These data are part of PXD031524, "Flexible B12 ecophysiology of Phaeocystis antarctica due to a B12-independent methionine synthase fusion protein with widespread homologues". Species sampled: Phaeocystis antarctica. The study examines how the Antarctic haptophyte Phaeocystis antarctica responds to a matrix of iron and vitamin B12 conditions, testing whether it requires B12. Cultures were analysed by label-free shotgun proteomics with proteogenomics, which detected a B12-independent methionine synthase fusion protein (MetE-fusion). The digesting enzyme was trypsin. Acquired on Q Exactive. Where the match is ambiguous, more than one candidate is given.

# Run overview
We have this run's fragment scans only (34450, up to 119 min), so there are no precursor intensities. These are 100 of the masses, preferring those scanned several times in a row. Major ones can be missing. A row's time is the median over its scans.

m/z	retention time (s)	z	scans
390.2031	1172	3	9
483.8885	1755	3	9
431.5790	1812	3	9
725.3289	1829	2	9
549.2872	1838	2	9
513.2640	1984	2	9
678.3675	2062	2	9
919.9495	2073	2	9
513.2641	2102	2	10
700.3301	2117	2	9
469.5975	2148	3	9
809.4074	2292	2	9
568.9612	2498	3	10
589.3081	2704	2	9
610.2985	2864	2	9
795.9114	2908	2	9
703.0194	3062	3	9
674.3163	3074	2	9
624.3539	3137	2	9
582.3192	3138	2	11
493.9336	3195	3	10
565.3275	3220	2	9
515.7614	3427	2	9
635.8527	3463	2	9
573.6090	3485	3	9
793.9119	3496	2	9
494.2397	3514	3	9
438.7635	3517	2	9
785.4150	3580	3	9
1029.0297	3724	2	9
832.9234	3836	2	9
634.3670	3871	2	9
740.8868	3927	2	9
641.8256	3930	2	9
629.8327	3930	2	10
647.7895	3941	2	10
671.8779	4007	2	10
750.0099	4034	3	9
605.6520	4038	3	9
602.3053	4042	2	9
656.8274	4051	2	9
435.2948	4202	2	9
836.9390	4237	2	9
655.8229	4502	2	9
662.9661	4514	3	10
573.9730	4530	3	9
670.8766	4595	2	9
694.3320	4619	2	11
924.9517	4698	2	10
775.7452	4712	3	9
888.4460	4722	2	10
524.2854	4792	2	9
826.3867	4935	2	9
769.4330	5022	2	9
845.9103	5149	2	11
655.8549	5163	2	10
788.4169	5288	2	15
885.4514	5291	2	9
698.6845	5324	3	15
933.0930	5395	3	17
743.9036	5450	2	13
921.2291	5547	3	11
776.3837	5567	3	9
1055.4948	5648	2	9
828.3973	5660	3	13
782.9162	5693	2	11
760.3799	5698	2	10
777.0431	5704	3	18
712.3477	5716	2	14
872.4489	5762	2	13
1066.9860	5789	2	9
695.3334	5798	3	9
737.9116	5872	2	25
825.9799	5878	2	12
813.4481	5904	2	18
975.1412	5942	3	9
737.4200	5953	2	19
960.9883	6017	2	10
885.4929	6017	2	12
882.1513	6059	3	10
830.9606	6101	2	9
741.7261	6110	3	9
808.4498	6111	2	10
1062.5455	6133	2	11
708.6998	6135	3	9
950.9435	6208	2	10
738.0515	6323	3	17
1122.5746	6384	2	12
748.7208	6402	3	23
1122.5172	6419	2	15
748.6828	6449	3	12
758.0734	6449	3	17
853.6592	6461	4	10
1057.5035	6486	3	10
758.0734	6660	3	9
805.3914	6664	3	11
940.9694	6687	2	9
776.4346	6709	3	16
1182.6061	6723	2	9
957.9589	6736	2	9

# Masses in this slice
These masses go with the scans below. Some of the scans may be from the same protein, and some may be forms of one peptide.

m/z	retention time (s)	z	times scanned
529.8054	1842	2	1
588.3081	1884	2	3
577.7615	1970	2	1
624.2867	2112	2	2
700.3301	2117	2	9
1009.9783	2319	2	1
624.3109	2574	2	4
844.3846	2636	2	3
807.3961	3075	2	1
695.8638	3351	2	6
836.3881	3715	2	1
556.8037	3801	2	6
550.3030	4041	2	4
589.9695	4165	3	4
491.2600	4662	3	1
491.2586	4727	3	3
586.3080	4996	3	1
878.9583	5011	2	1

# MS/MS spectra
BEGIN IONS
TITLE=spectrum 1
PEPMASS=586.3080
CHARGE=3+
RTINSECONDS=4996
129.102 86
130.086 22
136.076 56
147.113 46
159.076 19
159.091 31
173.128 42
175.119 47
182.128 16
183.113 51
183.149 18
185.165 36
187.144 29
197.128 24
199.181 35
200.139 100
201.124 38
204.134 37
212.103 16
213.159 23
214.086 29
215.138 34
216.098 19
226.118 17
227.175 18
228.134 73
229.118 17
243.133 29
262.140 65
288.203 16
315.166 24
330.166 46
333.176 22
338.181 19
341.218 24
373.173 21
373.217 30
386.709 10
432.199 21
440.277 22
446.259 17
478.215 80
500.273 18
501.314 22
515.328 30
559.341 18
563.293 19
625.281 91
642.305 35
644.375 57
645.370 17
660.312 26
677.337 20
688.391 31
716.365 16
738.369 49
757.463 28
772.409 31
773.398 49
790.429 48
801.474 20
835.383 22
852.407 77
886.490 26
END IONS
Peak identities:
175.119 y1
288.203 y2
515.328 y4
644.375 y5
757.463 y6
886.490 y7
213.159 b2
341.218 b3
185.165 a2
Peptide matches:
#1 VLQDEASQELEQVLR (probable)
From: Band 7 domain-containing protein (PANT1444_LOCUS13006, A0A7S0HPH7)
Looks chimeric with: QVPHGGTLINLFSEDK (3+), giving y1 147.113, b2 228.134, y2 262.140, y4 478.215, y5 625.281, b7 677.337, y6 738.369, y7 852.407

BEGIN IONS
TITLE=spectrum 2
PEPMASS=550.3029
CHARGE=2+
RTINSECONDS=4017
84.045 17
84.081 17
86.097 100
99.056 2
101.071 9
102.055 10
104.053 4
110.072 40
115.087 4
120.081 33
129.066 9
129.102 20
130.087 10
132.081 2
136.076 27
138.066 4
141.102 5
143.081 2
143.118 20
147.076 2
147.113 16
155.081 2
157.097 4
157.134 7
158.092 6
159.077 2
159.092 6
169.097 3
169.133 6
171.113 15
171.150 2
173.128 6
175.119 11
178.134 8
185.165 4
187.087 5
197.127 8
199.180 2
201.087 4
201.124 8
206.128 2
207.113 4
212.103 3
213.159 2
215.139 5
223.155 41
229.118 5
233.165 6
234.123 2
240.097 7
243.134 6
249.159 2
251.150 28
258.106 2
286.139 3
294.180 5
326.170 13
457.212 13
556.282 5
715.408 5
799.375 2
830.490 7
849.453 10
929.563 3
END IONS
Peak identities:
147.113 y1
294.180 y2
849.453 y7
251.150 b2
129.102 y1-H2O
130.087 y1-NH3
223.155 a2
169.133 internal PV-CO
197.127 internal PV
201.124 internal VE-CO
229.118 internal VE
326.170 internal PVE
457.212 internal PVEM
556.282 internal PVEMV
84.045 Imm-E-H2O
84.081 Imm-K-NH3
86.097 Imm-L/I
102.055 Imm-E
104.053 Imm-M
110.072 Imm-H
120.081 Imm-F
Peptide matches:
#1 HLPVEMVFK (probable)
From: Large ribosomal subunit protein uL6 alpha-beta domain-containing protein (PANT1444_LOCUS13911, A0A7S0HTH0)

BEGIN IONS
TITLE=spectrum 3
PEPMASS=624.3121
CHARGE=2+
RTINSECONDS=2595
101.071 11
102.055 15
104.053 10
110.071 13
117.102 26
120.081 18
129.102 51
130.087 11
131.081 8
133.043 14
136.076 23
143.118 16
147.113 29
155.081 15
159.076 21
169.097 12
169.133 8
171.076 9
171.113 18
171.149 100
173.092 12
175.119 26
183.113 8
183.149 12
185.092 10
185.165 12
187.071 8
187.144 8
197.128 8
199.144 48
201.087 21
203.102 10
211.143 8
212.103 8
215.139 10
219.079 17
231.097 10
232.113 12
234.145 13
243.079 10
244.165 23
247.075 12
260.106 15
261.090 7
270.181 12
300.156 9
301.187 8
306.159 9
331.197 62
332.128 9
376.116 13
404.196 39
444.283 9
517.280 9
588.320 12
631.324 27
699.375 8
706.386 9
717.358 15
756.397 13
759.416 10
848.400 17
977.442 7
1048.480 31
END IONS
Peak identities:
147.113 y1
244.165 y2
404.196 y3
517.280 y4
588.320 y5
717.358 y6
848.400 y7
977.442 y8
1048.480 y9
199.144 b2
270.181 b3
129.102 y1-H2O
130.087 y1-NH3
171.149 a2
300.156 internal VAE
332.128 internal AEM
102.055 Imm-E
104.053 Imm-M
133.043 Imm-C(cam)
Peptide matches:
#1 VVAEMEAIC(cam)PK at M+1 (confident)
From: enoyl-CoA hydratase (PANT1444_LOCUS7094, A0A7S0ED77)

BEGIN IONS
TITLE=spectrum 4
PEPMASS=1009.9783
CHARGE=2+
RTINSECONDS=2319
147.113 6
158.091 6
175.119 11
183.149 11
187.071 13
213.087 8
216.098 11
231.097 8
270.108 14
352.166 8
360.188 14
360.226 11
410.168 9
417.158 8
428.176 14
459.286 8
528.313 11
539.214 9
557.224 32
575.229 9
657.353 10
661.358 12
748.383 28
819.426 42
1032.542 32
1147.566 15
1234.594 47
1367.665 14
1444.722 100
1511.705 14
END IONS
Peak identities:
147.113 y1
360.226 y3
459.286 y4
661.358 y6
748.383 y7
819.426 y8
1032.542 y11
1147.566 y12
1234.594 y13
1444.722 y15
216.098 b3
575.229 b6
428.176 b5-H2O
557.224 b6-H2O
187.071 internal GE
213.087 internal ET-H2O
231.097 internal ET
Peptide matches:
#1 SAGETEPISDGGVASSDVNVK (confident)
From: PPM-type phosphatase domain-containing protein (PANT1444_LOCUS18515, A0A7S0ND31)

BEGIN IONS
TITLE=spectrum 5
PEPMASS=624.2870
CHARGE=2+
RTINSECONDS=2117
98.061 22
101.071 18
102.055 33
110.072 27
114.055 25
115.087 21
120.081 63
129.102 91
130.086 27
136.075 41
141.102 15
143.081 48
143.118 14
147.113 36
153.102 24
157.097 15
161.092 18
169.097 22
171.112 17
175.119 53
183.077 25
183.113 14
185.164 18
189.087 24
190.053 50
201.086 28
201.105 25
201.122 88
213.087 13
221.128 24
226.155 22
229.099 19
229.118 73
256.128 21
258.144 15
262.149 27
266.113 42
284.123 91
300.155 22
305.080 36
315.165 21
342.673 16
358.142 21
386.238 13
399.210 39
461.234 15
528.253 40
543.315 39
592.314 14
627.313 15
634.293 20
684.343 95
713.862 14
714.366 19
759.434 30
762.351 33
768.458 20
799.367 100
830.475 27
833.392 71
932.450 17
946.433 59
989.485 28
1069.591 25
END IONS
Peak identities:
175.119 y1
262.149 y2
399.210 y3
528.253 y4
627.313 y5
684.343 y6
342.673 y6²⁺
799.367 y7
946.433 y8
114.055 b1
201.086 b2
183.077 b2-H2O
284.123 b3-H2O
102.055 Imm-E
110.072 Imm-H
120.081 Imm-F
Peptide matches:
#1 (ac)-ASTFDGVEHSR (confident)
From: Band 7 domain-containing protein (PANT1444_LOCUS13006, A0A7S0HPH7)

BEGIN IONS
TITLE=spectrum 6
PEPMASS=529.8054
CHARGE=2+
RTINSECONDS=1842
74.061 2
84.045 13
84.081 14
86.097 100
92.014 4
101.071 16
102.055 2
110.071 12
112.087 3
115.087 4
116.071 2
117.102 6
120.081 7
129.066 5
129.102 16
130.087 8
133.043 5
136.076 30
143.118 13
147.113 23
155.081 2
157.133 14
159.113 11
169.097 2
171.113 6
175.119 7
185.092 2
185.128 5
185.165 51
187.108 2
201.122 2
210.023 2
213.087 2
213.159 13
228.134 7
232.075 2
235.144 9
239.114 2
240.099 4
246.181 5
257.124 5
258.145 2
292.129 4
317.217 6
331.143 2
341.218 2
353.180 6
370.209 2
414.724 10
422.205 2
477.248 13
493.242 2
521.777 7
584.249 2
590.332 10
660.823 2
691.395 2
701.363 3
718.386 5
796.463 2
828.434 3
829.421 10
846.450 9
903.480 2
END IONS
Peak identities:
147.113 y1
246.181 y2
317.217 y3
477.248 y4
590.332 y5
718.386 y6
846.450 y7
213.159 b2
341.218 b3
129.102 y1-H2O
130.087 y1-NH3
701.363 y6-NH3
829.421 y7-NH3
185.165 a2
143.118 internal AV-CO
171.113 internal AV
228.134 internal VQ
232.075 internal C(cam)A
257.124 internal QQ
331.143 internal C(cam)AV
370.209 internal QQI
84.045 Imm-Q-NH3
84.081 Imm-K-NH3
86.097 Imm-L/I
101.071 Imm-Q
133.043 Imm-C(cam)
Peptide matches:
#1 LVQQIC(cam)AVK (confident)
From: Large ribosomal subunit protein uL6 alpha-beta domain-containing protein (PANT1444_LOCUS13911, A0A7S0HTH0)

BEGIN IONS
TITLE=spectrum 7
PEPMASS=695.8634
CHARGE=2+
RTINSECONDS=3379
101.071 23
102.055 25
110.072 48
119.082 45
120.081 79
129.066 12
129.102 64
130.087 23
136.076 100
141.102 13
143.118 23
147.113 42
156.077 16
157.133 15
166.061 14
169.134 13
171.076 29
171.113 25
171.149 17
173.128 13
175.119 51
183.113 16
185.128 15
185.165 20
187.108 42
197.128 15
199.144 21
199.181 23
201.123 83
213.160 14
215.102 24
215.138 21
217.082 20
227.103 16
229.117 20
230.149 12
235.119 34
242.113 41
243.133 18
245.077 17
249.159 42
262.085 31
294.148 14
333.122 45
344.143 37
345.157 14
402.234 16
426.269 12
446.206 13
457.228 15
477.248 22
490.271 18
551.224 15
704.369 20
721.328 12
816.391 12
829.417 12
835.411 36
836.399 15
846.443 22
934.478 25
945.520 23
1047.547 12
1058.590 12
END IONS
Relative to scan 6, this peptide measures about 332.12 Da heavier. Recurring here: scan 6's y1, y4 and y7.
Peak identities:
147.113 y1
477.248 y4
846.443 y7
945.520 y8
262.085 b2
333.122 b3
446.206 b4
129.102 y1-H2O
130.087 y1-NH3
829.417 y7-NH3
101.071 Imm-Q
Peptide matches:
#1 TC(cam)ALVQQIC(cam)AVK (probable)
From: Large ribosomal subunit protein uL6 alpha-beta domain-containing protein (PANT1444_LOCUS13911, A0A7S0HTH0)

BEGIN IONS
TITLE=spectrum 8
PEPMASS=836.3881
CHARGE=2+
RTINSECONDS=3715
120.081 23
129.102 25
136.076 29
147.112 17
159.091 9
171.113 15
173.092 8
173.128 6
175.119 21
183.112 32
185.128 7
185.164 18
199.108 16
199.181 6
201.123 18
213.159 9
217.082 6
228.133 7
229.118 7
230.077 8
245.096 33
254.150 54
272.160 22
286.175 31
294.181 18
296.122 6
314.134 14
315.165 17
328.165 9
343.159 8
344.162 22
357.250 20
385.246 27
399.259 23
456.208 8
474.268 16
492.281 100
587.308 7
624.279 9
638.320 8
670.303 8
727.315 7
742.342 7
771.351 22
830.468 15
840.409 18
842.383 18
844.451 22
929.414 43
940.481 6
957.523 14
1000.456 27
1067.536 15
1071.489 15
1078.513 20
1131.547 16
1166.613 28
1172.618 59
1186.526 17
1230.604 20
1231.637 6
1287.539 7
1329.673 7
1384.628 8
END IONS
Peak identities:
175.119 y1
624.279 y6
771.351 y7
842.383 y8
929.414 y9
1000.456 y10
1071.489 y11
1186.526 y12
1384.628 y14
201.123 b2
456.208 y9-H2O²⁺
727.315 y15-H2O²⁺
183.112 b2-H2O
173.128 a2
296.122 internal PTD-H2O
314.134 internal PTD
120.081 Imm-F
Peptide matches:
#1 ISSPTDAASAFMSSGSR (confident)
From: Band 7 domain-containing protein (PANT1444_LOCUS13006, A0A7S0HPH7)

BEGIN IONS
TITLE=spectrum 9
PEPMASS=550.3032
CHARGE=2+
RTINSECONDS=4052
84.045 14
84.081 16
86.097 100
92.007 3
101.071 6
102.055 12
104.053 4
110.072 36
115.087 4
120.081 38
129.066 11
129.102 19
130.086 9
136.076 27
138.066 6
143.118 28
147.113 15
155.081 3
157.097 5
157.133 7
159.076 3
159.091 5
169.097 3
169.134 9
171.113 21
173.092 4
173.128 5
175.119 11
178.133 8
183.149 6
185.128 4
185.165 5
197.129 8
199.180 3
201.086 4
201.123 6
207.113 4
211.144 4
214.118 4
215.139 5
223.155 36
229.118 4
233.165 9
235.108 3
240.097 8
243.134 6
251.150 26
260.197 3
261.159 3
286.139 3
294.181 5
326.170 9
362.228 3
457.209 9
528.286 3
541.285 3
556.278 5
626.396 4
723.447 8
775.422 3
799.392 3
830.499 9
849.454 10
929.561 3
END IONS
Same precursor as scan 2. The peaks in common include scan 2's b2, y1, y2 and y7.
Peak identities:
147.113 y1
294.181 y2
849.454 y7
251.150 b2
129.102 y1-H2O
130.086 y1-NH3
223.155 a2
169.134 internal PV-CO
183.149 internal LP-CO
197.129 internal PV
201.123 internal VE-CO
211.144 internal LP
229.118 internal VE
326.170 internal PVE
457.209 internal PVEM
556.278 internal PVEMV
84.045 Imm-E-H2O
84.081 Imm-K-NH3
86.097 Imm-L/I
102.055 Imm-E
104.053 Imm-M
110.072 Imm-H
120.081 Imm-F
Peptide matches:
#1 HLPVEMVFK (probable)
From: Large ribosomal subunit protein uL6 alpha-beta domain-containing protein (PANT1444_LOCUS13911, A0A7S0HTH0)

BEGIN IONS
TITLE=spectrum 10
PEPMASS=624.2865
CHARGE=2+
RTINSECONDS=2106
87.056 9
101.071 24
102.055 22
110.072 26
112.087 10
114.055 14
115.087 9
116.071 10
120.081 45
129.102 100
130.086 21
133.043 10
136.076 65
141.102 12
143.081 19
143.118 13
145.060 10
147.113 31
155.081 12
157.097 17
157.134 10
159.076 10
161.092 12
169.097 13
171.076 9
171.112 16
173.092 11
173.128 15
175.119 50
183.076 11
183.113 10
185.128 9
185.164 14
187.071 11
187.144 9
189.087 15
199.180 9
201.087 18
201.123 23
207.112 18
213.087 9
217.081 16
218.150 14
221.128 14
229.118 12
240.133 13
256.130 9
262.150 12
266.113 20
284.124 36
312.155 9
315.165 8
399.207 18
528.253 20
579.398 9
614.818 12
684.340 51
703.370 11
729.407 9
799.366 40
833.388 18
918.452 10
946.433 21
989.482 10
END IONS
The same precursor as scan 5 and at about the same time. The peaks in common include that scan's b2, y1, y2, y3, y4, y6, y7 and y8.
Peak identities:
175.119 y1
262.150 y2
399.207 y3
528.253 y4
684.340 y6
799.366 y7
946.433 y8
114.055 b1
201.087 b2
183.076 b2-H2O
284.124 b3-H2O
173.092 a2
102.055 Imm-E
110.072 Imm-H
112.087 Imm-R-NH3
120.081 Imm-F
Peptide matches:
#1 (ac)-ASTFDGVEHSR (confident)
From: Band 7 domain-containing protein (PANT1444_LOCUS13006, A0A7S0HPH7)

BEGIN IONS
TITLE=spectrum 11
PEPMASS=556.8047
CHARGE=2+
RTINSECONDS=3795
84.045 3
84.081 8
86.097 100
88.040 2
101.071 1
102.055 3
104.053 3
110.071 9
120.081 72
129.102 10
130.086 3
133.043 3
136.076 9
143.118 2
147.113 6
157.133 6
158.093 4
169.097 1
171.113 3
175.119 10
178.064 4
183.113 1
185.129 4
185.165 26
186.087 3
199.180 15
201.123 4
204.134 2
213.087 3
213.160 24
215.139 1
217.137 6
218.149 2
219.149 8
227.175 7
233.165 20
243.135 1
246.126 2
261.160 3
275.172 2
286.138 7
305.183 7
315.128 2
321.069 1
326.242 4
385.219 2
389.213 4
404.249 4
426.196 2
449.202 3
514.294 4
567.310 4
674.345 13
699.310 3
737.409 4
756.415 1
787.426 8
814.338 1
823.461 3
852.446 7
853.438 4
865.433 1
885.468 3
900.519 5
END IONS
Peak identities:
147.113 y1
218.149 y2
305.183 y3
404.249 y4
567.310 y5
737.409 y7
852.446 y8
261.160 b2
129.102 y1-H2O
130.086 y1-NH3
201.123 y2-NH3
233.165 a2
143.118 internal GI-CO
171.113 internal GI
286.138 internal LDG
449.202 internal DGIY
84.081 Imm-K-NH3
86.097 Imm-L/I
88.040 Imm-D
120.081 Imm-F
136.076 Imm-Y
Peptide matches:
#1 FLDGIYVSAK (confident)
From: Large ribosomal subunit protein uL6 alpha-beta domain-containing protein (PANT1444_LOCUS13911, A0A7S0HTH0)
Looks chimeric with: LLVLGLDNAGK (2+), giving y2 204.134, b2 227.175, y3 275.172, b3 326.242, y4 389.213, y7 674.345, y8 787.426

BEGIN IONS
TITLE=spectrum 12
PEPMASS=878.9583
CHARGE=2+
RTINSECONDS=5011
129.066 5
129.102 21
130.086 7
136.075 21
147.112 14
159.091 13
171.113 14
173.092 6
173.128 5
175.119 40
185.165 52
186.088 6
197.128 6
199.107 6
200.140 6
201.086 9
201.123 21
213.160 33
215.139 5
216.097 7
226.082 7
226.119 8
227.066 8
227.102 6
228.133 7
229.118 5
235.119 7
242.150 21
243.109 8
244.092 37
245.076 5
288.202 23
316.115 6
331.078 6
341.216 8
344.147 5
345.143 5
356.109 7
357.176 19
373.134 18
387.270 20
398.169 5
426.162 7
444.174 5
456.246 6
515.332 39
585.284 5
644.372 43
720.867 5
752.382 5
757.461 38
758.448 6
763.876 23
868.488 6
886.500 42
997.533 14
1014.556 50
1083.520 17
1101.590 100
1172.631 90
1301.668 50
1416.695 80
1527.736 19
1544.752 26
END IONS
Same neutral mass as scan 1, in a different charge state and at about the same time. Shared peaks include scan 1's b2, b3, y1, y2, y4, y5, y6 and y7.
Peak identities:
175.119 y1
288.202 y2
387.270 y3
515.332 y4
644.372 y5
757.461 y6
886.500 y7
1014.556 y8
1101.590 y9
1172.631 y10
1301.668 y11
1416.695 y12
1544.752 y13
213.160 b2
341.216 b3
456.246 b4
585.284 b5
868.488 y7-H2O
997.533 y8-NH3
1527.736 y13-NH3
763.876 y13-H2O²⁺
185.165 a2
173.092 internal EA-CO
200.140 internal QV-CO
201.086 internal EA
216.097 internal SQ
227.066 internal DE-H2O
228.133 internal QV
242.150 internal LQ
244.092 internal QD
245.076 internal DE
316.115 internal DEA
357.176 internal LQD
373.134 internal QDE
444.174 internal QDEA
Peptide matches:
#1 VLQDEASQELEQVLR (confident)
From: Band 7 domain-containing protein (PANT1444_LOCUS13006, A0A7S0HPH7)

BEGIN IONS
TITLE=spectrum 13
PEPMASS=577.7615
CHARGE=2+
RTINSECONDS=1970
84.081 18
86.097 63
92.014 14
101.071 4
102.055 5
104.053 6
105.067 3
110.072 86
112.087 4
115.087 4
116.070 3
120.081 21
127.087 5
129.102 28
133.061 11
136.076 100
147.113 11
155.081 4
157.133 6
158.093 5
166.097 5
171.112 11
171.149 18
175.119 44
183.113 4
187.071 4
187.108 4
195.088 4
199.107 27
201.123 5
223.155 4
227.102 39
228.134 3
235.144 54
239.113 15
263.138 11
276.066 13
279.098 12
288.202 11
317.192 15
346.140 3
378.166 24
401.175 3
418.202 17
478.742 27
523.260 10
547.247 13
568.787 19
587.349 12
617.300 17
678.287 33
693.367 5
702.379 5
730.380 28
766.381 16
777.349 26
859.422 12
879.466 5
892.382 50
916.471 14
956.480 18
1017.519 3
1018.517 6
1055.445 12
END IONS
Peak identities:
175.119 y1
418.202 y4
547.247 y5
678.287 y6
777.349 y7
892.382 y8
1055.445 y9
263.138 b2
378.166 b3
158.093 y1-NH3
401.175 y4-NH3
235.144 a2
102.055 Imm-E
104.053 Imm-M
112.087 Imm-R-NH3
136.076 Imm-Y
Peptide matches:
#1 VYDVMEGGER (confident)
From: Protein SEC13 homolog (PANT1444_LOCUS6257, A0A7S0ECI1)

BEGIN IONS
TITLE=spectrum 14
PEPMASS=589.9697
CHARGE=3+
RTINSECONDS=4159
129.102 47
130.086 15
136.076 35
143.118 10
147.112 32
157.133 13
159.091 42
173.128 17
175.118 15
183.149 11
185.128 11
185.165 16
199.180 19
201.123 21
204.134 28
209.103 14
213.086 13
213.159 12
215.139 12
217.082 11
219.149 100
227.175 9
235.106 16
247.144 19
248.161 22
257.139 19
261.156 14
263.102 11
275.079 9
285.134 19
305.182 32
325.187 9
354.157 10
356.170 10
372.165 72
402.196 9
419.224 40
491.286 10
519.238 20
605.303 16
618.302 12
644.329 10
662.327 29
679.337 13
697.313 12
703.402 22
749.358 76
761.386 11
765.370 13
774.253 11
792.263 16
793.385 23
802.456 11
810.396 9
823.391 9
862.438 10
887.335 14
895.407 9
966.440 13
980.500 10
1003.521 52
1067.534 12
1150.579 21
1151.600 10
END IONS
Peak identities:
147.112 y1
204.134 y2
305.182 y3
679.337 y6
793.385 y7
1003.521 y9
1150.579 y10
644.329 y11²⁺
247.144 b2
618.302 b5
765.370 b6
129.102 y1-H2O
130.086 y1-NH3
201.123 y4-NH3²⁺
219.149 a2
325.187 internal PIN
356.170 internal AHF
372.165 internal YAH
519.238 internal YAHF
136.076 Imm-Y
Peptide matches:
#1 FVYAHFPINC(cam)TITGK (confident)
From: Large ribosomal subunit protein uL6 alpha-beta domain-containing protein (PANT1444_LOCUS13911, A0A7S0HTH0)

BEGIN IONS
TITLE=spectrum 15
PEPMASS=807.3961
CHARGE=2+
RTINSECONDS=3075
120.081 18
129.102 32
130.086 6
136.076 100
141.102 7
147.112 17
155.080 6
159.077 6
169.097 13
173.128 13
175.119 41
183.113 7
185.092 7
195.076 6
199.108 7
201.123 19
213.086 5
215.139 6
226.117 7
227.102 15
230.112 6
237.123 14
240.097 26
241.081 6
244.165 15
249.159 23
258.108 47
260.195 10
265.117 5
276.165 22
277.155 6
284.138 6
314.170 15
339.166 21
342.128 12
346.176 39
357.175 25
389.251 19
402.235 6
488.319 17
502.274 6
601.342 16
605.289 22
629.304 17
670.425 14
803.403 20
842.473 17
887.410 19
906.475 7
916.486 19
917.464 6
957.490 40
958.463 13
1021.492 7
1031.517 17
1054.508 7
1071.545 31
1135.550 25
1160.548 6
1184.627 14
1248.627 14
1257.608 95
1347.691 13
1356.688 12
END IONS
Peak identities:
175.119 y1
502.274 y5
601.342 y6
803.403 y8
916.486 y9
1031.517 y10
1160.548 y11
1257.608 y12
629.304 y12²⁺
1356.688 y13
258.108 b2
357.175 b3
240.097 b2-H2O
241.081 b2-NH3
339.166 b3-H2O
230.112 a2
342.128 internal PED
Peptide matches:
#1 QEVPEDLSDVAANAR (confident)
From: Helicase C-terminal domain-containing protein (PANT1444_LOCUS21456, A0A7S0I5T8)

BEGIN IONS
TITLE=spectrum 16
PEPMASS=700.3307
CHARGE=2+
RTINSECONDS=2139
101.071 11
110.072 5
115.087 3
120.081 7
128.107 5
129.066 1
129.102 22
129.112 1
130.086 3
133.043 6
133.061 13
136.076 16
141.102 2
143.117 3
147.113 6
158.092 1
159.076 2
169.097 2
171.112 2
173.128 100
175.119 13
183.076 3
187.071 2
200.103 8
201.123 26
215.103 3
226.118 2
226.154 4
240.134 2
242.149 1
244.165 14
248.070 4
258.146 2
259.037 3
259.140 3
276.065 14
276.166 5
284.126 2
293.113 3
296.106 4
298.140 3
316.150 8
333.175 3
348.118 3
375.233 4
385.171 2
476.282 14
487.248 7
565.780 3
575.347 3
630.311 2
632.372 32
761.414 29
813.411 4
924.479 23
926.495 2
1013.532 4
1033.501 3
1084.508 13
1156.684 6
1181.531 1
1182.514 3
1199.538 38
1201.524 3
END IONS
Peak identities:
175.119 y1
276.166 y2
375.233 y3
476.282 y4
575.347 y5
632.372 y6
761.414 y7
924.479 y8
1084.508 y9
1199.538 y10
201.123 b2
316.150 b3
158.092 y1-NH3
259.140 y2-NH3
1181.531 y10-H2O
1182.514 y10-NH3
298.140 b3-H2O
173.128 a2
159.076 internal EG-CO
187.071 internal EG
215.103 internal VD
240.134 internal GVT-H2O
248.070 internal DC(cam)-CO
258.146 internal GVT
276.065 internal DC(cam)
293.113 internal YE
129.112 Imm-R
133.043 Imm-C(cam)
136.076 Imm-Y
Peptide matches:
#1 TVDC(cam)YEGVTVTR (confident)
From: Large ribosomal subunit protein uL6 alpha-beta domain-containing protein (PANT1444_LOCUS13911, A0A7S0HTH0)

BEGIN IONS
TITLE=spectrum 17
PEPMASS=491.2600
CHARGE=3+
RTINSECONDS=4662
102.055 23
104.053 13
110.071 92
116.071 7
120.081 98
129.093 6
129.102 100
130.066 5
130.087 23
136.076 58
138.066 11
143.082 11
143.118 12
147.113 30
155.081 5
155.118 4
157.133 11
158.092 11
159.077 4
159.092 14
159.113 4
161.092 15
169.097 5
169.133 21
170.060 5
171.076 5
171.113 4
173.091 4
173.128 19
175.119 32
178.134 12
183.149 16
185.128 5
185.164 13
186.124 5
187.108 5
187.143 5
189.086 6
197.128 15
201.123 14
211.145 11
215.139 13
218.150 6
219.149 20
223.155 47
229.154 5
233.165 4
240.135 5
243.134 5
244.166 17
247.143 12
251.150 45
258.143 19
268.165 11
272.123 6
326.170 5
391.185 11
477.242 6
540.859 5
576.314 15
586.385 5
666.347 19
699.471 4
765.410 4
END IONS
Relative to scan 9, this peptide measures about 372.17 Da heavier. Recurring here: scan 9's b2 and y1. Moved by the same mass: scan 9's y2 to 666.347 (y5 here).
Peak identities:
147.113 y1
391.185 y3
666.347 y5
765.410 y6
251.150 b2
576.314 b5
129.102 y1-H2O
130.087 y1-NH3
258.143 y2-H2O
130.066 y2-NH3²⁺
223.155 a2
169.133 internal PV-CO
183.149 internal LP-CO
197.128 internal PV
211.145 internal LP
219.149 internal VF-CO
247.143 internal VF
326.170 internal PVE
102.055 Imm-E
104.053 Imm-M
110.071 Imm-H
120.081 Imm-F
Peptide matches:
#1 HLPVEMVFKDEK (confident)
From: Large ribosomal subunit protein uL6 alpha-beta domain-containing protein (PANT1444_LOCUS13911, A0A7S0HTH0)

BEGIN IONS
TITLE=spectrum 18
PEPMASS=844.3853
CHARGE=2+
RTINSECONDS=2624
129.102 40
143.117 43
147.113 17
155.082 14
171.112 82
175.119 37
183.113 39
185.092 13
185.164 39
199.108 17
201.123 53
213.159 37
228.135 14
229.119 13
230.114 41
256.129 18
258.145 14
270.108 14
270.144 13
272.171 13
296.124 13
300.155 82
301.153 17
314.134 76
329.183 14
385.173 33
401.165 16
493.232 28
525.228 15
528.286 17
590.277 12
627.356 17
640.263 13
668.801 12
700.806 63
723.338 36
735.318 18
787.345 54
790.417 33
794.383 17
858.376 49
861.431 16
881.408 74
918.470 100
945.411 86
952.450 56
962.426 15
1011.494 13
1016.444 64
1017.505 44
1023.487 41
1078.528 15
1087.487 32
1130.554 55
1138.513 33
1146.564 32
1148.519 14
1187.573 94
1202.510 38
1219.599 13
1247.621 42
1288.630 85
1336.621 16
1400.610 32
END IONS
Relative to scan 8, the neutral mass is about 15.99 Da heavier. Recurring here: scan 8's b2 and y1. Moved by the same mass: that scan's y6 to 640.263, y7 to 787.345, y8 to 858.376, y9 to 945.411, y10 to 1016.444.
Peak identities:
175.119 y1
493.232 y5
640.263 y6
787.345 y7
858.376 y8
945.411 y9
1016.444 y10
1087.487 y11
1202.510 y12
1400.610 y14
700.806 y14²⁺
201.123 b2
723.338 y7-CH4SO
794.383 y8-CH4SO
881.408 y9-CH4SO
952.450 y10-CH4SO
1023.487 y11-CH4SO
1138.513 y12-CH4SO
735.318 y15-H2O²⁺
183.113 b2-H2O
270.144 b3-H2O
230.114 internal AAS
296.124 internal PTD-H2O
314.134 internal PTD
385.173 internal PTDA
401.165 internal SPTD
Peptide matches:
#1 ISSPTDAASAFM(ox)SSGSR (confident)
From: Band 7 domain-containing protein (PANT1444_LOCUS13006, A0A7S0HPH7)

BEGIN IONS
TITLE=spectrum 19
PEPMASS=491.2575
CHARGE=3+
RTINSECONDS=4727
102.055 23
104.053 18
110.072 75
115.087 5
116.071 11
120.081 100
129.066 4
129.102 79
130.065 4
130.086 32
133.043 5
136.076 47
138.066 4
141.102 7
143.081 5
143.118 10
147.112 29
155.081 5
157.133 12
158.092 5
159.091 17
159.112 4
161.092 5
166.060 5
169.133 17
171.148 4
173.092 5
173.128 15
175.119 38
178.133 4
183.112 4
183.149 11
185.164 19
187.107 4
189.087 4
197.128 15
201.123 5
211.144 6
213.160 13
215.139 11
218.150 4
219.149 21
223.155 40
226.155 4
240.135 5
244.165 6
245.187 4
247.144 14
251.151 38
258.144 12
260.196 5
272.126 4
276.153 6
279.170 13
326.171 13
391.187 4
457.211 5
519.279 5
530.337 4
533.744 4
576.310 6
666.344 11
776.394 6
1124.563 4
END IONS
The same precursor as scan 17. The peaks in common include that scan's b2, b5, y1, y3 and y5.
Peak identities:
147.112 y1
276.153 y2
391.187 y3
519.279 y4
666.344 y5
1124.563 y9
251.151 b2
576.310 b5
129.102 y1-H2O
130.086 y1-NH3
258.144 y2-H2O
223.155 a2
169.133 internal PV-CO
183.149 internal LP-CO
197.128 internal PV
211.144 internal LP
219.149 internal VF-CO
247.144 internal VF
326.171 internal PVE
457.211 internal PVEM
102.055 Imm-E
104.053 Imm-M
110.072 Imm-H
120.081 Imm-F
Peptide matches:
#1 HLPVEMVFKDEK (confident)
From: Large ribosomal subunit protein uL6 alpha-beta domain-containing protein (PANT1444_LOCUS13911, A0A7S0HTH0)

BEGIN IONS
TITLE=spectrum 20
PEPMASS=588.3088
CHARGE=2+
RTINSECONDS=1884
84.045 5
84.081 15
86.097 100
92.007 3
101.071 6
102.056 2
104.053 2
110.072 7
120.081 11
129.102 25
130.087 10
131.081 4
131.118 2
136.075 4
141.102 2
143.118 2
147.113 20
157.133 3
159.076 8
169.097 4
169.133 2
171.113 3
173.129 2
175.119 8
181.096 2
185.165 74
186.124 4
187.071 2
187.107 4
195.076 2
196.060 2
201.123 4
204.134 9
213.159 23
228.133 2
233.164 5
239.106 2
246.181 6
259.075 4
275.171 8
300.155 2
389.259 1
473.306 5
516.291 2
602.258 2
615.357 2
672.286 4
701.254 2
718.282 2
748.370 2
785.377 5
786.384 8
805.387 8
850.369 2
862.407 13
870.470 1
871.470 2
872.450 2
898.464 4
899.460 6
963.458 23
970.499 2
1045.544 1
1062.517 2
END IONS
Peak identities:
147.113 y1
246.181 y2
473.306 y4
748.370 y6
805.387 y7
862.407 y8
963.458 y9
1062.517 y10
213.159 b2
129.102 y1-H2O
130.087 y1-NH3
185.165 a2
131.081 internal TG-CO
159.076 internal TG
173.129 internal VT-CO
201.123 internal VT
228.133 internal NL
84.081 Imm-K-NH3
86.097 Imm-L/I
Peptide matches:
#1 LVTGGC(cam)DNLVK (confident)
From: Protein SEC13 homolog (PANT1444_LOCUS6257, A0A7S0ECI1)

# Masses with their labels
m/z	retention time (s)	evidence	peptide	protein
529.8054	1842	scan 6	LVQQIC(cam)AVK	Large ribosomal subunit protein uL6 alpha-beta domain-containing protein (A0A7S0HTH0)
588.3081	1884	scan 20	LVTGGC(cam)DNLVK	Protein SEC13 homolog (A0A7S0ECI1)
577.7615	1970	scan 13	VYDVMEGGER	Protein SEC13 homolog (A0A7S0ECI1)
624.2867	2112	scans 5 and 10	(ac)-ASTFDGVEHSR	Band 7 domain-containing protein (A0A7S0HPH7)
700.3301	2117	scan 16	TVDC(cam)YEGVTVTR	Large ribosomal subunit protein uL6 alpha-beta domain-containing protein (A0A7S0HTH0)
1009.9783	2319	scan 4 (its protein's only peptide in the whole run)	SAGETEPISDGGVASSDVNVK	PPM-type phosphatase domain-containing protein (A0A7S0ND31) (rests on one peptide)
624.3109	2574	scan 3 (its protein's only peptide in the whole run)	VVAEMEAIC(cam)PK at M+1	enoyl-CoA hydratase (A0A7S0ED77) (rests on one peptide)
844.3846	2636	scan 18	ISSPTDAASAFM(ox)SSGSR	Band 7 domain-containing protein (A0A7S0HPH7)
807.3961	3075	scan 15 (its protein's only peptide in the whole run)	QEVPEDLSDVAANAR	Helicase C-terminal domain-containing protein (A0A7S0I5T8) (rests on one peptide)
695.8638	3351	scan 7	TC(cam)ALVQQIC(cam)AVK	Large ribosomal subunit protein uL6 alpha-beta domain-containing protein (A0A7S0HTH0)
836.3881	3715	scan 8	ISSPTDAASAFMSSGSR	Band 7 domain-containing protein (A0A7S0HPH7)
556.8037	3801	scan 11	FLDGIYVSAK	Large ribosomal subunit protein uL6 alpha-beta domain-containing protein (A0A7S0HTH0)
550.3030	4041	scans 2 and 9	HLPVEMVFK	Large ribosomal subunit protein uL6 alpha-beta domain-containing protein (A0A7S0HTH0)
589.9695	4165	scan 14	FVYAHFPINC(cam)TITGK	Large ribosomal subunit protein uL6 alpha-beta domain-containing protein (A0A7S0HTH0)
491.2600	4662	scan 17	HLPVEMVFKDEK	Large ribosomal subunit protein uL6 alpha-beta domain-containing protein (A0A7S0HTH0)
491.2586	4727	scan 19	HLPVEMVFKDEK	Large ribosomal subunit protein uL6 alpha-beta domain-containing protein (A0A7S0HTH0)
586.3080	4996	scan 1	VLQDEASQELEQVLR	Band 7 domain-containing protein (A0A7S0HPH7)
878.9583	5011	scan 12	VLQDEASQELEQVLR	Band 7 domain-containing protein (A0A7S0HPH7)

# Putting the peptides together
- Scans 1, 5, 8, 10, 12 and 18: 3 peptides of Band 7 domain-containing protein (PANT1444_LOCUS13006, A0A7S0HPH7). These scans cover residues 2-12, 18-34 and 232-246 of its 416 residues.
- Scans 2, 6, 7, 9, 11, 14, 16, 17 and 19: 7 peptides of Large ribosomal subunit protein uL6 alpha-beta domain-containing protein (PANT1444_LOCUS13911, A0A7S0HTH0). These scans cover residues 58-69, 110-124, 141-152, 173-184 and 191-200 of its 206 residues.
- Scans 13 and 20: 2 peptides of Protein SEC13 homolog (PANT1444_LOCUS6257, A0A7S0ECI1). These scans cover residues 35-44 and 180-190 of its 216 residues.